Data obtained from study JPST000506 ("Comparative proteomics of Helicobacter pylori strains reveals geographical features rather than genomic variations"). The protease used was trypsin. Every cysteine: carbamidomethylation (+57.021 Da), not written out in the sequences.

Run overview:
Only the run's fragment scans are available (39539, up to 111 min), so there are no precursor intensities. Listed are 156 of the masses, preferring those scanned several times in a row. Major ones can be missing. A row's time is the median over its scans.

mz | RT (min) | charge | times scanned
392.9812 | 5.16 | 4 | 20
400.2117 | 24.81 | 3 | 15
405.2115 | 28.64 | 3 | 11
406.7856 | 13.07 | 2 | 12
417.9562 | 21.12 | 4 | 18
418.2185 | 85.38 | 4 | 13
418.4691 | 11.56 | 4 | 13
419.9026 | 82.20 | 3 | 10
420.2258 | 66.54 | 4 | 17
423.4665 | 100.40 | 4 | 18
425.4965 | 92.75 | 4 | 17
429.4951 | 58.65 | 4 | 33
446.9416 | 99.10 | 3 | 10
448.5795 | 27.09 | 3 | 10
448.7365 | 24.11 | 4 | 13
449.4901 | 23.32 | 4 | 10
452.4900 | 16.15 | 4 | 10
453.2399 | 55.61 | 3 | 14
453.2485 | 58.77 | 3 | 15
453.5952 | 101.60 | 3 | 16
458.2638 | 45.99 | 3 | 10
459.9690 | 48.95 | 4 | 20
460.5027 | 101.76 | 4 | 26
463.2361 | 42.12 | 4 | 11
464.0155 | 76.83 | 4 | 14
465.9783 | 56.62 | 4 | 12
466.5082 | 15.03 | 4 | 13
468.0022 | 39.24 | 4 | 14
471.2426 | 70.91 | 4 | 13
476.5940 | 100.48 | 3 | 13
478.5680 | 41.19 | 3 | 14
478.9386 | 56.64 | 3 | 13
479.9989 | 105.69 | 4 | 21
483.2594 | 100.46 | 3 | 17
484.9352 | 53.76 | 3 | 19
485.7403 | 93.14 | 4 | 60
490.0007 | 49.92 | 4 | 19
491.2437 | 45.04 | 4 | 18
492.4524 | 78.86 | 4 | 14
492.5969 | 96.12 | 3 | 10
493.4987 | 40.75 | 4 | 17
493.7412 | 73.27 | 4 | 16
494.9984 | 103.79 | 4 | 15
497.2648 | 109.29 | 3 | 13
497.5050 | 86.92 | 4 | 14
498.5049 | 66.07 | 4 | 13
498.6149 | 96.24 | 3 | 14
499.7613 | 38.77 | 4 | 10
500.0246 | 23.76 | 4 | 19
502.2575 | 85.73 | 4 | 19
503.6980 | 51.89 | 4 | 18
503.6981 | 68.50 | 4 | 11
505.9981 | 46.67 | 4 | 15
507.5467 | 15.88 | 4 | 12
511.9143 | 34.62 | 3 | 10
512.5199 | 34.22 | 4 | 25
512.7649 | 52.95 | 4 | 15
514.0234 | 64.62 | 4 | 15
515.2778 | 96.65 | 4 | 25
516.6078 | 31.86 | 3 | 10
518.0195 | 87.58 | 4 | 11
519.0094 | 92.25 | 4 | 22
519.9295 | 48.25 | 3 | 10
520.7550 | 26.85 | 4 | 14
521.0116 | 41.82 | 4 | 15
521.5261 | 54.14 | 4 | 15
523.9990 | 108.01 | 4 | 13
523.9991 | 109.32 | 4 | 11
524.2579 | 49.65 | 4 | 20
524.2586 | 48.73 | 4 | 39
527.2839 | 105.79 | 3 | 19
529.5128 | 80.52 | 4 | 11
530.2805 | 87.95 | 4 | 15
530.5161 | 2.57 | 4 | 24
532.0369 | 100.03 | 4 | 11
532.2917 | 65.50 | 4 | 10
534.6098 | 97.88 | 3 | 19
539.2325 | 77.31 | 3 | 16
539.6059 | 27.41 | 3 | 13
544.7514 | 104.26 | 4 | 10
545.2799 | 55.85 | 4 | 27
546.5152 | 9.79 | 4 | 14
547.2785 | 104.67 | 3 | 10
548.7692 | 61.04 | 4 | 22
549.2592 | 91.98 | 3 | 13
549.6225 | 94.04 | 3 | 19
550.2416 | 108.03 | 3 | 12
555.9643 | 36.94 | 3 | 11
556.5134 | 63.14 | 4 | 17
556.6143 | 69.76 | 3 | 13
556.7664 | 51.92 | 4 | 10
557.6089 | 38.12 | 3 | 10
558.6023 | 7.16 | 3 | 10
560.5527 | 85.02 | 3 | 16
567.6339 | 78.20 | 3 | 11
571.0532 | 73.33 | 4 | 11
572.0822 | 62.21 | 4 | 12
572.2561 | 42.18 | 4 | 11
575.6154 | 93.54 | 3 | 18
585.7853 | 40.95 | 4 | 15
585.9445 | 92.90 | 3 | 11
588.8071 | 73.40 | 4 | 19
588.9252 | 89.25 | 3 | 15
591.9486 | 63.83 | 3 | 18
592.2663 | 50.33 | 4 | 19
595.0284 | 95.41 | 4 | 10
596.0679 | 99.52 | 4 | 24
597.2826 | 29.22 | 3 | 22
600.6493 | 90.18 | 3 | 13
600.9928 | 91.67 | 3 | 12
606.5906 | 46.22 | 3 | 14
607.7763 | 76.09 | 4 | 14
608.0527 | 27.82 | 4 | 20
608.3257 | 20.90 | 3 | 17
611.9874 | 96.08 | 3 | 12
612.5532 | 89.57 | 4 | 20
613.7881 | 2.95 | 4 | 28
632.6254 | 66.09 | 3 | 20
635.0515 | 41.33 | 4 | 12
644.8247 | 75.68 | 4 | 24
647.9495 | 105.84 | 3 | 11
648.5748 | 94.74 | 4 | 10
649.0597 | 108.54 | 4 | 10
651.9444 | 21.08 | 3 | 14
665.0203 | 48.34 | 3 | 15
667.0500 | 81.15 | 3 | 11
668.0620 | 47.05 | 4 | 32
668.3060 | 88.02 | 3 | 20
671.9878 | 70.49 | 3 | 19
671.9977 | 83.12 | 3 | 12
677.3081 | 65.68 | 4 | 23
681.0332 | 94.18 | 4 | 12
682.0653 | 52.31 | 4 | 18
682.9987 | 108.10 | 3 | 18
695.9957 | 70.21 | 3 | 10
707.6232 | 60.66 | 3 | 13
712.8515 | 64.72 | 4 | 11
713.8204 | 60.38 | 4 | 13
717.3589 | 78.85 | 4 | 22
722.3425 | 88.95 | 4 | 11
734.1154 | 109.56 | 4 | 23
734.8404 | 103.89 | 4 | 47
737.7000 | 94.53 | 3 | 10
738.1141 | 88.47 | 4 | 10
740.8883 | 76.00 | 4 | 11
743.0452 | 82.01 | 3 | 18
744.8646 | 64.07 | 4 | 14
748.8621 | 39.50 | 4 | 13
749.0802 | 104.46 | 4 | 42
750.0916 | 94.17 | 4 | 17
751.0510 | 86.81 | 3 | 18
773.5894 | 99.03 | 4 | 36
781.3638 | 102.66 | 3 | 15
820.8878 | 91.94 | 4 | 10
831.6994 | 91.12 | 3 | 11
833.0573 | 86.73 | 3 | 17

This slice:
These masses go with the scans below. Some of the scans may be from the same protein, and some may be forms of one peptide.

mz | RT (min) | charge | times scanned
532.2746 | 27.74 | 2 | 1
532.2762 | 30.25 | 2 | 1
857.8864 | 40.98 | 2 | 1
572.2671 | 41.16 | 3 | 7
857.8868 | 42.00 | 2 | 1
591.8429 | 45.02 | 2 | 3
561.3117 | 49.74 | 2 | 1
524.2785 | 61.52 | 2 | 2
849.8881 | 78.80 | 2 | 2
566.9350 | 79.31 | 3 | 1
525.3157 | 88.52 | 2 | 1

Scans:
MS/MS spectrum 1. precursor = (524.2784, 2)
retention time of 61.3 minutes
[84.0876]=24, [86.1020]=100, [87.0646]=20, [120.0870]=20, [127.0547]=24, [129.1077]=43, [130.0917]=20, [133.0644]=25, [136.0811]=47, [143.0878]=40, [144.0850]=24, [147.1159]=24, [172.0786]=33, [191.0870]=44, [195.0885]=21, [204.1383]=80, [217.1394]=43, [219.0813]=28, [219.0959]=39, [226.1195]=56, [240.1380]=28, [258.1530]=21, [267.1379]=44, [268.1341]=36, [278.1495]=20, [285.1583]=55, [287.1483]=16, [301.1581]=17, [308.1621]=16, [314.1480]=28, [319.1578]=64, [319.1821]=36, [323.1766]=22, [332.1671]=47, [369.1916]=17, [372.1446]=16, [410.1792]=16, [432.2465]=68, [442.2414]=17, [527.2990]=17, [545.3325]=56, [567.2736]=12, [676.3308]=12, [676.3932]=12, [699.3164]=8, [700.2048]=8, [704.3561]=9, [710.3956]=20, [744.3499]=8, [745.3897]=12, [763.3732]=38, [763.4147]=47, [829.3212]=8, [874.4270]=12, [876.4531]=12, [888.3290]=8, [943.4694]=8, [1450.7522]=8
Likeliest peptide: NGLSMIIDGK
Certainty: very high
Source protein: Motility protein A (motA, P65410)
Marked peaks: 130.0917 -> y1-NH3; 147.1159 -> y1; 172.0786 -> b2; 204.1383 -> y2; 267.1379 -> b3-H2O; 268.1341 -> b3-NH3; 285.1583 -> b3; 301.1581 -> y3-H2O; 319.1578 -> y3; 332.1671 -> int LSM; 432.2465 -> y4; 527.2990 -> y5-H2O; 545.3325 -> y5; 676.3932 -> y6; 745.3897 -> y7-H2O; 763.4147 -> y7; 876.4531 -> y8

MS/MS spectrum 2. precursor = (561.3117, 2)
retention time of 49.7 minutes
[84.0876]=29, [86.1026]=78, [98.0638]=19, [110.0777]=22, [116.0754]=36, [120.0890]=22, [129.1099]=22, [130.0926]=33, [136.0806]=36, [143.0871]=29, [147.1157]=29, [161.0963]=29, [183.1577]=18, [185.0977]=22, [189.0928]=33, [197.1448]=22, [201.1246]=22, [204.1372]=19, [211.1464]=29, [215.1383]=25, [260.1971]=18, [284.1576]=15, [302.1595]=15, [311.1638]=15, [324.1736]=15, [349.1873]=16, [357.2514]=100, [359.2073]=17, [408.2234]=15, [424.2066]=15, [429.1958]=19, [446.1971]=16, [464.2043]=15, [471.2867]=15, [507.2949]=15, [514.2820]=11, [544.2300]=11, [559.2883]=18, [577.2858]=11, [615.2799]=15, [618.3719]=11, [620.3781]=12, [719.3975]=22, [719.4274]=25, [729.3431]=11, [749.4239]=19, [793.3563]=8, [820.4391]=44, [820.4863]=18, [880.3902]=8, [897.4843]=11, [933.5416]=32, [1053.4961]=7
Likeliest peptide: STITTFNPLK
Certainty: low
Next best: STLTTFNPLK - low
The sequence fits with Ile and with Leu.
Source protein: Lipopolysaccharide heptosyltransferase 1 (BIZ48_00805, A0A1Q9JB68)
Marked peaks (first sequence): 147.1157 -> y1; 161.0963 -> a2; 189.0928 -> b2; 260.1971 -> y2; 284.1576 -> b3-H2O; 302.1595 -> b3; 357.2514 -> y3; 471.2867 -> y4; 618.3719 -> y5; 719.3975 -> y6; 820.4391 -> y7; 933.5416 -> y8

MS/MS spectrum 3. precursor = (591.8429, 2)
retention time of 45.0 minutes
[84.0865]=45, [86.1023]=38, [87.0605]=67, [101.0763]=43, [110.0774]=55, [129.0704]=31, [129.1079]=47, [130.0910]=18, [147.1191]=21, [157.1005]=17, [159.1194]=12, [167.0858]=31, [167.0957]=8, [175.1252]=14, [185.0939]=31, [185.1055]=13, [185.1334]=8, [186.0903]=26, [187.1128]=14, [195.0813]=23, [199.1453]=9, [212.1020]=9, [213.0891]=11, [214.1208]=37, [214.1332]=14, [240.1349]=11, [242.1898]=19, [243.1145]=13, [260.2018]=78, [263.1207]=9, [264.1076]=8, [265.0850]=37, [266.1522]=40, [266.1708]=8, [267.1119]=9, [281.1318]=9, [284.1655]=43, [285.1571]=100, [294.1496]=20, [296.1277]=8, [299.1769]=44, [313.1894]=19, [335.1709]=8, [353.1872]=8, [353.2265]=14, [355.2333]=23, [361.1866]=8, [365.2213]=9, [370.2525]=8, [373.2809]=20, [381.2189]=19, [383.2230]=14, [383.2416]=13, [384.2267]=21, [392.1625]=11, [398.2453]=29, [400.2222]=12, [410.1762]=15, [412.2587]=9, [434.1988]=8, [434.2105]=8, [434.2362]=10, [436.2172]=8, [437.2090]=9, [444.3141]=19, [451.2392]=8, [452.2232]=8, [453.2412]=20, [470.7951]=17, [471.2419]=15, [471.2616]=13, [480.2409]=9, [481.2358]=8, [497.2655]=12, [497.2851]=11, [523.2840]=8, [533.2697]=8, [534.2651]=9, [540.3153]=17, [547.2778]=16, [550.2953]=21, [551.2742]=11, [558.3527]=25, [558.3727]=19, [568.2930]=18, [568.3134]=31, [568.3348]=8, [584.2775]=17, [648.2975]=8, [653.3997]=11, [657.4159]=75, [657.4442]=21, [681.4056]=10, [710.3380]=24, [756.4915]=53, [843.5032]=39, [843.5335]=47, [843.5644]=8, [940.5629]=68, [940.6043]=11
Likeliest peptide: GANPSVVNAILK
Certainty: very high
Source protein: Aspartyl/glutamyl-tRNA(Asn/Gln) amidotransferase subunit B (gatB, O25372)
Marked peaks: 129.0704 -> b2; 130.0910 -> y1-NH3; 242.1898 -> y2-H2O; 243.1145 -> b3; 260.2018 -> y2; 266.1522 -> int PSV-H2O; 284.1655 -> int PSV; 285.1571 -> int VNA; 299.1769 -> int NAI; 313.1894 -> int VVN; 370.2525 -> y7-NH3(2+); 373.2809 -> y3; 383.2230 -> int PSVV; 384.2267 -> int VVNA; 398.2453 -> int VNAI; 400.2222 -> int SVVN; 410.1762 -> b5-NH3; 412.2587 -> int NAIL; 444.3141 -> y4; 470.7951 -> y9(2+); 497.2655 -> int PSVVN; 558.3527 -> y5; 568.3134 -> int PSVVNA; 657.4159 -> y6; 756.4915 -> y7; 843.5335 -> y8; 940.5629 -> y9

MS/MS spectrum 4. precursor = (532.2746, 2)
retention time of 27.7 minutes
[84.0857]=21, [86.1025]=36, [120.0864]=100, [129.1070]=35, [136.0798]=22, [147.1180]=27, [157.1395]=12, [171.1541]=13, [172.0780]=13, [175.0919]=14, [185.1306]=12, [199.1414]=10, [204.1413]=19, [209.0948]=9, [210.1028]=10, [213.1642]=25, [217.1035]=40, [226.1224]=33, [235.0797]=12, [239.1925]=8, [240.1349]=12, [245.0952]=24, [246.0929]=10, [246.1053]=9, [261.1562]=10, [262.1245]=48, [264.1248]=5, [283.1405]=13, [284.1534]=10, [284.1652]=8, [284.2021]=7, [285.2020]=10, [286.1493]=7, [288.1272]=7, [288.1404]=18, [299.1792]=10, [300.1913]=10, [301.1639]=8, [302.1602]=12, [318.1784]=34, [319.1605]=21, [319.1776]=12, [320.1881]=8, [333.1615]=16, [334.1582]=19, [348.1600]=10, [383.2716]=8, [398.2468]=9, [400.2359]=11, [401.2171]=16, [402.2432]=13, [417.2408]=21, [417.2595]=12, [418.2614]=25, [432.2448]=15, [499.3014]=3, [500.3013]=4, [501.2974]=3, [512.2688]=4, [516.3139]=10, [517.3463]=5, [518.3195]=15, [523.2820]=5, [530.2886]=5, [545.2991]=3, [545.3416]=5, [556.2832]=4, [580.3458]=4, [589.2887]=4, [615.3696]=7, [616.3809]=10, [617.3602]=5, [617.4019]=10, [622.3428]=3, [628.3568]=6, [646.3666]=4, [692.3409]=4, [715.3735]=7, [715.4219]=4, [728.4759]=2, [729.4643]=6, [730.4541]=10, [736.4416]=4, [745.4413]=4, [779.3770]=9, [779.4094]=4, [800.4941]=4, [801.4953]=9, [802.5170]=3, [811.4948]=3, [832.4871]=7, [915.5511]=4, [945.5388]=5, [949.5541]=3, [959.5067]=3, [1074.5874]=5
Against scan 1, the neutral mass is about 15.99 Da heavier. Recurring here: scan 1's b2, y1, y2, y3, y4 and y5. Moved by the same mass: that scan's y7 to 779.4094.
Likeliest peptide: NGLSM[+15.9949]IIDGK
Certainty: high
Source protein: Motility protein A (motA, P65410)
Marked peaks: 129.1070 -> y1-H2O; 147.1180 -> y1; 172.0780 -> b2; 204.1413 -> y2; 301.1639 -> y3-H2O; 319.1605 -> y3; 432.2448 -> y4; 523.2820 -> prec-H2O(2+); 545.3416 -> y5; 692.3409 -> y6; 715.4219 -> y7-CH4SO; 779.4094 -> y7; 949.5541 -> y9

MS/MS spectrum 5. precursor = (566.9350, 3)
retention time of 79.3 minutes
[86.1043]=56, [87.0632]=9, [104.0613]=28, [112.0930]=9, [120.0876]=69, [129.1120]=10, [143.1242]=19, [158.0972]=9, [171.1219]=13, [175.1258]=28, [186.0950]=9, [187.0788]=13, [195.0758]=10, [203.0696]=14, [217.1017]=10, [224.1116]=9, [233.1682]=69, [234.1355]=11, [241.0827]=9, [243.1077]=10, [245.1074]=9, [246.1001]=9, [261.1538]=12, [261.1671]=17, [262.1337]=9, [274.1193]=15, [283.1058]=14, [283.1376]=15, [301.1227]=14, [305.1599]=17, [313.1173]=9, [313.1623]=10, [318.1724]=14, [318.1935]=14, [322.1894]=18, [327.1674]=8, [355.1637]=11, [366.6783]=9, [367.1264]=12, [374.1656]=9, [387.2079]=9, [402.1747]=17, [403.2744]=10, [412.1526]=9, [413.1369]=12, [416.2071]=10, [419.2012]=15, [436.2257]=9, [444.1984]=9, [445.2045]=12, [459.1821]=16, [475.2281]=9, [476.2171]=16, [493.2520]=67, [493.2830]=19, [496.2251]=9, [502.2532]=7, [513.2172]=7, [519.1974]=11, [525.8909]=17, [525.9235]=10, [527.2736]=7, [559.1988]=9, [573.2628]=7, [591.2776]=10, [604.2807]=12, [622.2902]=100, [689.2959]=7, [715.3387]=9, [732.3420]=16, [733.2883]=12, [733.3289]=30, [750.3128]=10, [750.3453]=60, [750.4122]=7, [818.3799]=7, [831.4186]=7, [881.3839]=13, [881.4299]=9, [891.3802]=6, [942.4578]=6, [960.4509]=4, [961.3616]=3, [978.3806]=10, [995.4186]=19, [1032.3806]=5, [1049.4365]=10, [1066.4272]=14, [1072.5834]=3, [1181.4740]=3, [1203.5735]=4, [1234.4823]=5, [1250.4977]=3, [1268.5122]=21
Likeliest peptide: FIGISDANMQEGNFR
Certainty: very high
Source protein: Aspartyl/glutamyl-tRNA(Asn/Gln) amidotransferase subunit B (gatB, O25372)
Marked peaks: 129.1120 -> imm. R; 158.0972 -> y1-NH3; 175.1258 -> y1; 233.1682 -> a2; 261.1538 -> b2; 305.1599 -> y2-NH3; 318.1724 -> b3; 322.1894 -> y2; 366.6783 -> y6-H2O(2+); 419.2012 -> y3-NH3; 436.2257 -> y3; 476.2171 -> y4-NH3; 493.2520 -> y4; 604.2807 -> y5-H2O; 622.2902 -> y5; 732.3420 -> y6-H2O; 733.3289 -> y6-NH3; 750.3453 -> y6; 818.3799 -> b8; 881.3839 -> y7; 978.3806 -> y8-NH3; 995.4186 -> y8; 1049.4365 -> y9-NH3; 1066.4272 -> y9; 1181.4740 -> y10; 1250.4977 -> y11-H2O; 1268.5122 -> y11

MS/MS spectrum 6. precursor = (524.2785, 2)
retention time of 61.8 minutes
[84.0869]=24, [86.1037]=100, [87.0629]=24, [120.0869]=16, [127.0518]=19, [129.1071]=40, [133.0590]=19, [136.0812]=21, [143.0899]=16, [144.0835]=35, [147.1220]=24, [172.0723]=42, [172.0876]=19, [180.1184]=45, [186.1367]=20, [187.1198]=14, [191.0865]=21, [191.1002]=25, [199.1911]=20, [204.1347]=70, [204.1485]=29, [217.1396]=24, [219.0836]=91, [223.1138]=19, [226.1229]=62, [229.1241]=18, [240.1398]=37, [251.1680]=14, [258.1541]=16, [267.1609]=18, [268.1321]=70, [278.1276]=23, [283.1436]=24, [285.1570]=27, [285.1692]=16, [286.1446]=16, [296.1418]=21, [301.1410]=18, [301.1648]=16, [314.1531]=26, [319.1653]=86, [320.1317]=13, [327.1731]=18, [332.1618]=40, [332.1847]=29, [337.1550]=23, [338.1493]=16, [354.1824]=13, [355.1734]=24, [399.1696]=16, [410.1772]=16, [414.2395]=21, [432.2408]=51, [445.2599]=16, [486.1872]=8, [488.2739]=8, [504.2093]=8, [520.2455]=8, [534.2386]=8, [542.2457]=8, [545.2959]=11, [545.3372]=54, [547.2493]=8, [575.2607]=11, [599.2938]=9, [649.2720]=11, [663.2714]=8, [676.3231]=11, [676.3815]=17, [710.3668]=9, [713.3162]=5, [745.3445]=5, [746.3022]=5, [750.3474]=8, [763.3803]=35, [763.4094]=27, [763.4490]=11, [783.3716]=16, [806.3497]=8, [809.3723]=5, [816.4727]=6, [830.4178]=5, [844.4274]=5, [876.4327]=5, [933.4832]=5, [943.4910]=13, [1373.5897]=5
Same precursor as scan 1. Shared peaks include scan 1's b2, b3, y2, y3, y4, y5, y6 and y7.
Likeliest peptide: NGLSMIIDGK
Certainty: very high
Source protein: Motility protein A (motA, P65410)
Marked peaks: 172.0723 -> b2; 204.1347 -> y2; 268.1321 -> b3-NH3; 285.1570 -> b3; 286.1446 -> int IDG; 301.1410 -> y3-H2O; 314.1531 -> int LSM-H2O; 319.1653 -> y3; 332.1618 -> int LSM; 354.1824 -> b4-H2O; 355.1734 -> b4-NH3; 414.2395 -> y4-H2O; 432.2408 -> y4; 486.1872 -> b5-NH3; 545.3372 -> y5; 599.2938 -> b6-NH3; 676.3815 -> y6; 763.4094 -> y7; 844.4274 -> b8; 933.4832 -> y9

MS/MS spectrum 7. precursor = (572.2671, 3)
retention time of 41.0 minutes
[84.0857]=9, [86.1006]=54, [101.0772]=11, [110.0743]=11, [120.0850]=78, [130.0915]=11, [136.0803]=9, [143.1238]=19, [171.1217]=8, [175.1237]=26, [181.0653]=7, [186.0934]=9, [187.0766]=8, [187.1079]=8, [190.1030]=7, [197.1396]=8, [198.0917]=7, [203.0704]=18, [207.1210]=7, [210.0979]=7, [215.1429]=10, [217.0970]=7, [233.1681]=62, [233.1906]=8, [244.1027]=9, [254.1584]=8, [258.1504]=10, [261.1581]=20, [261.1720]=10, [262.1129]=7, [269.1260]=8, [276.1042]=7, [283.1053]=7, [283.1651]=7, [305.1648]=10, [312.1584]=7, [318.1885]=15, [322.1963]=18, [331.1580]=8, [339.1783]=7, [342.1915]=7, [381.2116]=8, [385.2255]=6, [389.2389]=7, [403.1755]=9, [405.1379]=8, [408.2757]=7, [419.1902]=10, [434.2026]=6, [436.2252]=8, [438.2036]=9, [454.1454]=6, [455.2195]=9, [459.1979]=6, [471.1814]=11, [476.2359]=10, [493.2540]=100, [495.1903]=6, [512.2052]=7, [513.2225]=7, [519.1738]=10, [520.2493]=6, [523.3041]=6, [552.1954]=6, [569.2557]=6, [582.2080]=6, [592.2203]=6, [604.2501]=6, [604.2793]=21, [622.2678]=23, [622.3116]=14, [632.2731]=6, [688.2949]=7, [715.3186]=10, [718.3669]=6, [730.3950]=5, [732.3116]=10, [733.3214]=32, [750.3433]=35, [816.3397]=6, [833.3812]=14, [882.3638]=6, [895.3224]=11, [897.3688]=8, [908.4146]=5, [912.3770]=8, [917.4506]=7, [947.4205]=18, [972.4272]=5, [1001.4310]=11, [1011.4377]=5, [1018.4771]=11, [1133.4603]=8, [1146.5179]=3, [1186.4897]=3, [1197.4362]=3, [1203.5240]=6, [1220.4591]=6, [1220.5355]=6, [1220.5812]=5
Compared with scan 5, this peptide measures about 16.00 Da heavier. Shared peaks include that scan's b2, y1, y2, y3, y4 and y6. Moved by the same mass: that scan's y7 to 897.3688, y8 to 1011.4377.
Likeliest peptide: FIGISDANM[+15.9949]QEGNFR
Certainty: very high
Source protein: Aspartyl/glutamyl-tRNA(Asn/Gln) amidotransferase subunit B (gatB, O25372)
Marked peaks: 120.0850 -> a1; 175.1237 -> y1; 203.0704 -> int SD; 210.0979 -> y3-NH3(2+); 233.1681 -> a2; 258.1504 -> int GIS; 261.1581 -> b2; 276.1042 -> int M[+15.9949]Q; 305.1648 -> y2-NH3; 318.1885 -> b3; 322.1963 -> y2; 419.1902 -> y3-NH3; 436.2252 -> y3; 476.2359 -> y4-NH3; 493.2540 -> y4; 604.2793 -> y5-H2O; 622.3116 -> y5; 733.3214 -> y6-NH3; 750.3433 -> y6; 897.3688 -> y7; 947.4205 -> b9-H2O; 1011.4377 -> y8; 1018.4771 -> y9-CH4SO; 1220.5355 -> y11-CH4SO

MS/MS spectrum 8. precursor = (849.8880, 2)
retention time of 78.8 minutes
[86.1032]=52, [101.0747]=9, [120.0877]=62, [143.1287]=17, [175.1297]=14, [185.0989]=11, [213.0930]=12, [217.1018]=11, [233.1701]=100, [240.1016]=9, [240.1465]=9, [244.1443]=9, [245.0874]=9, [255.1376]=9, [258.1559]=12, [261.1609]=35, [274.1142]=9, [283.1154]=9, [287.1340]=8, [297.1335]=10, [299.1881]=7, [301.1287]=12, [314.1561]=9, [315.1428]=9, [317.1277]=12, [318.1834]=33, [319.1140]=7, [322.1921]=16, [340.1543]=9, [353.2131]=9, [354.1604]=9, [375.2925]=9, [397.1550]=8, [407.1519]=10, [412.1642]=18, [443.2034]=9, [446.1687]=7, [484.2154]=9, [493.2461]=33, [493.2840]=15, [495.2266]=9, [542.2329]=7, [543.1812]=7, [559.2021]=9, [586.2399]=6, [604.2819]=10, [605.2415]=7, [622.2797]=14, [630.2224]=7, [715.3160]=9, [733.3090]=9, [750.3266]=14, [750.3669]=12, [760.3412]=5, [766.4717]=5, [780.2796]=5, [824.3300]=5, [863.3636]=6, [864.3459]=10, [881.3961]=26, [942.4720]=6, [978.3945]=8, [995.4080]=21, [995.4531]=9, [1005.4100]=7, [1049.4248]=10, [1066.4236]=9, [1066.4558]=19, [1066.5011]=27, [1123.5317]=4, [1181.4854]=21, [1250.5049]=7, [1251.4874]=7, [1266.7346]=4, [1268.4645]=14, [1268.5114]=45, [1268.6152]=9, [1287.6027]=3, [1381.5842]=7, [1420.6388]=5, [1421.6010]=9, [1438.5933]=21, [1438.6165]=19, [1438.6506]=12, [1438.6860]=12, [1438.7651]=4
Same neutral mass as scan 5, in a different charge state and at about the same time. The peaks in common include scan 5's b2, y2, y4, y5, y7, y10 and y11.
Likeliest peptide: FIGISDANMQEGNFR
Certainty: very high
Source protein: Aspartyl/glutamyl-tRNA(Asn/Gln) amidotransferase subunit B (gatB, O25372)
Marked peaks: 233.1701 -> a2; 261.1609 -> b2; 317.1277 -> int ANM; 318.1834 -> b3; 322.1921 -> y2; 446.1687 -> int MQEG; 493.2461 -> y4; 604.2819 -> y5-H2O; 622.2797 -> y5; 733.3090 -> y6-NH3; 750.3669 -> y6; 863.3636 -> y7-H2O; 864.3459 -> y7-NH3; 881.3961 -> y7; 978.3945 -> y8-NH3; 995.4531 -> y8; 1049.4248 -> y9-NH3; 1066.4558 -> y9; 1181.4854 -> y10; 1250.5049 -> y11-H2O; 1251.4874 -> y11-NH3; 1268.5114 -> y11; 1381.5842 -> y12; 1420.6388 -> y13-H2O; 1421.6010 -> y13-NH3; 1438.6506 -> y13

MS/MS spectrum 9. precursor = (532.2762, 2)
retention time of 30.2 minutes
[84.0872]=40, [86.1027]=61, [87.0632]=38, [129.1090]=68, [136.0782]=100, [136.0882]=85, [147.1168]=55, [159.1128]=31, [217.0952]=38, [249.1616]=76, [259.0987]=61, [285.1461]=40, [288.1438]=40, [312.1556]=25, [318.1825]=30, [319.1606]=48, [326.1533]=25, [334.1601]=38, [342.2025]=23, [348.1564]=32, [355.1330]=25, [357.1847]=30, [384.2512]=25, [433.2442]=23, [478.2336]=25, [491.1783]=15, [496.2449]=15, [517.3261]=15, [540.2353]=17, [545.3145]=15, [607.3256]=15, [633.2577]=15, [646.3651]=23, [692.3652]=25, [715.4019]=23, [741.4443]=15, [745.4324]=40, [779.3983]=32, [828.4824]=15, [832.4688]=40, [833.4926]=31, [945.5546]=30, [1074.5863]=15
The same precursor as scan 4, but 3 min later. The peaks in common include that scan's y1, y3 and y7.
Likeliest peptide: NGLSM[+15.9949]IIDGK
Certainty: high
Source protein: Motility protein A (motA, P65410)
Marked peaks: 147.1168 -> y1; 285.1461 -> b3; 319.1606 -> y3; 545.3145 -> y5; 692.3652 -> y6; 715.4019 -> y7-CH4SO; 779.3983 -> y7; 828.4824 -> y8-CH4SO

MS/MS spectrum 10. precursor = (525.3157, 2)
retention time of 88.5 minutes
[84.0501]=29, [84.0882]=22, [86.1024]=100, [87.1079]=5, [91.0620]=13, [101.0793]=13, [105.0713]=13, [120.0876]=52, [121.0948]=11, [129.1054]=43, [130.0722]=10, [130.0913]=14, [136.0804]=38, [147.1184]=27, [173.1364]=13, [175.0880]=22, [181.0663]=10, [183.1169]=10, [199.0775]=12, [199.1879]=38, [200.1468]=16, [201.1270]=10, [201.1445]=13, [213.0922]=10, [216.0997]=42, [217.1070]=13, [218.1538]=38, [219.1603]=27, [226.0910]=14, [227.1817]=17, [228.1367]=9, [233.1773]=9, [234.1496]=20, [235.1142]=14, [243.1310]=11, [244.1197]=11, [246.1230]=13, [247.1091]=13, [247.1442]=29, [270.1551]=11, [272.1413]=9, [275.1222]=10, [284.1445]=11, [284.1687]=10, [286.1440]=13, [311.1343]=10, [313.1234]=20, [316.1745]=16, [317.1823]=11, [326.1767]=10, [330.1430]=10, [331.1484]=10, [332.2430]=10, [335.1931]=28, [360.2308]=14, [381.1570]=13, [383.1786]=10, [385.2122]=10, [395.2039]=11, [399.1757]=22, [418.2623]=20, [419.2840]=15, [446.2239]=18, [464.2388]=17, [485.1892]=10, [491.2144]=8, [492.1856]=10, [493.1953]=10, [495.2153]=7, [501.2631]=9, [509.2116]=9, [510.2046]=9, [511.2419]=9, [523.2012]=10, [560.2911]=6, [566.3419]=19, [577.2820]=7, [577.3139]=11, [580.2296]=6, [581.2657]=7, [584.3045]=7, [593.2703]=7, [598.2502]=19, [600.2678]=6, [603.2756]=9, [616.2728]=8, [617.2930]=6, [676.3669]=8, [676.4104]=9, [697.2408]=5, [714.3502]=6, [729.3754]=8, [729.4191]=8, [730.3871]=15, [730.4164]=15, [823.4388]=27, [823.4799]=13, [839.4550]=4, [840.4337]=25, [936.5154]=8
Likeliest peptide: ILFVLETSK
Certainty: very high
Source protein: Lipopolysaccharide heptosyltransferase 1 (BIZ48_00805, A0A1Q9JB68)
Marked peaks: 129.1054 -> y1-H2O; 130.0913 -> y1-NH3; 147.1184 -> y1; 199.1879 -> a2; 227.1817 -> b2; 234.1496 -> y2; 317.1823 -> y3-H2O; 335.1931 -> y3; 446.2239 -> y4-H2O; 464.2388 -> y4; 560.2911 -> y5-NH3; 577.3139 -> y5; 676.3669 -> y6; 823.4388 -> y7; 936.5154 -> y8

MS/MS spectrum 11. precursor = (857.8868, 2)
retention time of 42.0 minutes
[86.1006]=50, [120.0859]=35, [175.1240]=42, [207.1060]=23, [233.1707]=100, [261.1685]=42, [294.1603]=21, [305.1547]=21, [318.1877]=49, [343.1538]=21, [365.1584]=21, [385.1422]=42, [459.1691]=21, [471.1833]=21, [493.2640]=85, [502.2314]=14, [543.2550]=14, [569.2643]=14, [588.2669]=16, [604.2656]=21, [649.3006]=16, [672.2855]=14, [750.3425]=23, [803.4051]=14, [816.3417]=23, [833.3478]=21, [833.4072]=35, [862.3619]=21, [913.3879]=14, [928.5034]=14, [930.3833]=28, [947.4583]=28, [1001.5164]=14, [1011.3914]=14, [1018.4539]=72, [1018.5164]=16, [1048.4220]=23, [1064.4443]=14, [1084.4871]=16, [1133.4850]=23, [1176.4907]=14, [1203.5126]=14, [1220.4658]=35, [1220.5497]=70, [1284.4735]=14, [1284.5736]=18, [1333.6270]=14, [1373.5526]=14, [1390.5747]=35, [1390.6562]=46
Same neutral mass as scan 7, at another charge. Recurring here: that scan's b3, y1, y4 and y6.
Likeliest peptide: FIGISDANM[+15.9949]QEGNFR
Certainty: very high
Source protein: Aspartyl/glutamyl-tRNA(Asn/Gln) amidotransferase subunit B (gatB, O25372)
Marked peaks: 86.1006 -> imm. L/I; 120.0859 -> imm. F; 175.1240 -> y1; 233.1707 -> a2; 261.1685 -> b2; 305.1547 -> y2-NH3; 318.1877 -> b3; 493.2640 -> y4; 750.3425 -> y6; 833.4072 -> y7-CH4SO; 947.4583 -> b9-H2O; 1064.4443 -> y9-H2O; 1220.5497 -> y11-CH4SO; 1284.5736 -> y11; 1390.6562 -> y13-CH4SO

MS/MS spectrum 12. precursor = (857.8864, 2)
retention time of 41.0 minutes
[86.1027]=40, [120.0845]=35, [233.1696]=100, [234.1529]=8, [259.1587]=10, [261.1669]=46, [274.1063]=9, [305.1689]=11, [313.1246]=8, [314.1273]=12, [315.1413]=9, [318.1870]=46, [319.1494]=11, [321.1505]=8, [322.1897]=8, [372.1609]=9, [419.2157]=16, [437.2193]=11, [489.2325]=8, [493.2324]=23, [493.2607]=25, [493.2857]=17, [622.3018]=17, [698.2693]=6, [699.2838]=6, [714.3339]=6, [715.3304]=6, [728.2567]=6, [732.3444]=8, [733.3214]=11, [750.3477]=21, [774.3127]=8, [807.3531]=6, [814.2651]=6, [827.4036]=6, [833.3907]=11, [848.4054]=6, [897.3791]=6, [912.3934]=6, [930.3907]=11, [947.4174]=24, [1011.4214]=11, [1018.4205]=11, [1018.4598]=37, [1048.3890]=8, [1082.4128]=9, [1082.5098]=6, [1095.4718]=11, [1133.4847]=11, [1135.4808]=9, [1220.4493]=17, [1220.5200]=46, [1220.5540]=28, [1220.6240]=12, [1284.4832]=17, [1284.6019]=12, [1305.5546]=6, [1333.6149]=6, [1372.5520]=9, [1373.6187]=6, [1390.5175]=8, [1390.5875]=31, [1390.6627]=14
The same precursor as scan 11. The peaks in common include scan 11's b2, b3, y4 and y6.
Likeliest peptide: FIGISDANM[+15.9949]QEGNFR
Certainty: very high
Source protein: Aspartyl/glutamyl-tRNA(Asn/Gln) amidotransferase subunit B (gatB, O25372)
Marked peaks: 120.0845 -> a1; 233.1696 -> a2; 261.1669 -> b2; 274.1063 -> int SDA; 305.1689 -> y2-NH3; 318.1870 -> b3; 322.1897 -> y2; 419.2157 -> y3-NH3; 493.2607 -> y4; 622.3018 -> y5; 699.2838 -> y12(2+); 732.3444 -> y6-H2O; 733.3214 -> y6-NH3; 750.3477 -> y6; 833.3907 -> y7-CH4SO; 897.3791 -> y7; 947.4174 -> b9-H2O; 1011.4214 -> y8; 1082.5098 -> y9; 1220.5540 -> y11-CH4SO; 1284.4832 -> y11; 1333.6149 -> y12-CH4SO; 1390.6627 -> y13-CH4SO

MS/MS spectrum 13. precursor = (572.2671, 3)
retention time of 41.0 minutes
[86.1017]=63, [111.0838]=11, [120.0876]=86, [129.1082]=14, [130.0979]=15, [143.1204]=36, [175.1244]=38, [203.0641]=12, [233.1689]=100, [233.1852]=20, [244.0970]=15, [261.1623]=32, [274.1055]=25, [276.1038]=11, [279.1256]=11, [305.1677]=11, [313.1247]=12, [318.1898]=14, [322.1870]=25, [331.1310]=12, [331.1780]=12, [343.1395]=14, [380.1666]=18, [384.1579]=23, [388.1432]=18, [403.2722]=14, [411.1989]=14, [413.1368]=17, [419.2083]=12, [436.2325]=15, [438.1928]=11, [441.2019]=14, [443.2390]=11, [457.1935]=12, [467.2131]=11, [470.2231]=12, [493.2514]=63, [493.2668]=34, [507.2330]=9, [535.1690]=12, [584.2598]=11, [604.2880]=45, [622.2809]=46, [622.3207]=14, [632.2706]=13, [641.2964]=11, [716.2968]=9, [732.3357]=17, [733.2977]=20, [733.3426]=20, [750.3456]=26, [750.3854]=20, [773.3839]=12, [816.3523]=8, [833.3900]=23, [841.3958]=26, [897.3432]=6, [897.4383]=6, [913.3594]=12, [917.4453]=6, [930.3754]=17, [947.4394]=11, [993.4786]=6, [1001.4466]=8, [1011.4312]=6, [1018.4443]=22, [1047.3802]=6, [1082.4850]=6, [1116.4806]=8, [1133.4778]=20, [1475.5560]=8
The same precursor as scan 7 and at about the same time. The peaks in common include that scan's b2, b3, y1, y2, y3, y4, y6 and y8.
Likeliest peptide: FIGISDANM[+15.9949]QEGNFR
Certainty: very high
Source protein: Aspartyl/glutamyl-tRNA(Asn/Gln) amidotransferase subunit B (gatB, O25372)
Marked peaks: 175.1244 -> y1; 233.1689 -> a2; 261.1623 -> b2; 274.1055 -> int SDA; 305.1677 -> y2-NH3; 318.1898 -> b3; 322.1870 -> y2; 388.1432 -> int SDAN; 419.2083 -> y3-NH3; 436.2325 -> y3; 493.2514 -> y4; 604.2880 -> y5-H2O; 622.2809 -> y5; 732.3357 -> y6-H2O; 733.3426 -> y6-NH3; 750.3456 -> y6; 833.3900 -> y7-CH4SO; 947.4394 -> b9-H2O; 1011.4312 -> y8; 1082.4850 -> y9

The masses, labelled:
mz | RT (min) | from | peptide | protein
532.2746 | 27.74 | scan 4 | NGLSM[+15.9949]IIDGK | motA
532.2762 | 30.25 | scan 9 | NGLSM[+15.9949]IIDGK | motA
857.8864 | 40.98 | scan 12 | FIGISDANM[+15.9949]QEGNFR | gatB
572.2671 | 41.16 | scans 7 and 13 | FIGISDANM[+15.9949]QEGNFR | gatB
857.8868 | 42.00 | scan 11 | FIGISDANM[+15.9949]QEGNFR | gatB
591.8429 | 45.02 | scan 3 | GANPSVVNAILK | gatB
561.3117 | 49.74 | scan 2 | STITTFNPLK (I or L uncertain) | Lipopolysaccharide heptosyltransferase 1 (A0A1Q9JB68)
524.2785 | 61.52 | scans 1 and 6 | NGLSMIIDGK | motA
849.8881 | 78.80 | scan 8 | FIGISDANMQEGNFR | gatB
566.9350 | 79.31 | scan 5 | FIGISDANMQEGNFR | gatB
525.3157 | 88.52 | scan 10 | ILFVLETSK | Lipopolysaccharide heptosyltransferase 1 (A0A1Q9JB68)

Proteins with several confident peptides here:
- Scans 2 and 10: 2 peptides of Lipopolysaccharide heptosyltransferase 1 (BIZ48_00805, A0A1Q9JB68). These scans cover residues 61-70 and 186-194 of its 338 residues.
- Scans 3, 5, 7, 8, 11, 12 and 13: 2 peptides of Aspartyl/glutamyl-tRNA(Asn/Gln) amidotransferase subunit B (gatB, O25372). These scans cover residues 176-190 and 459-470 of its 474 residues.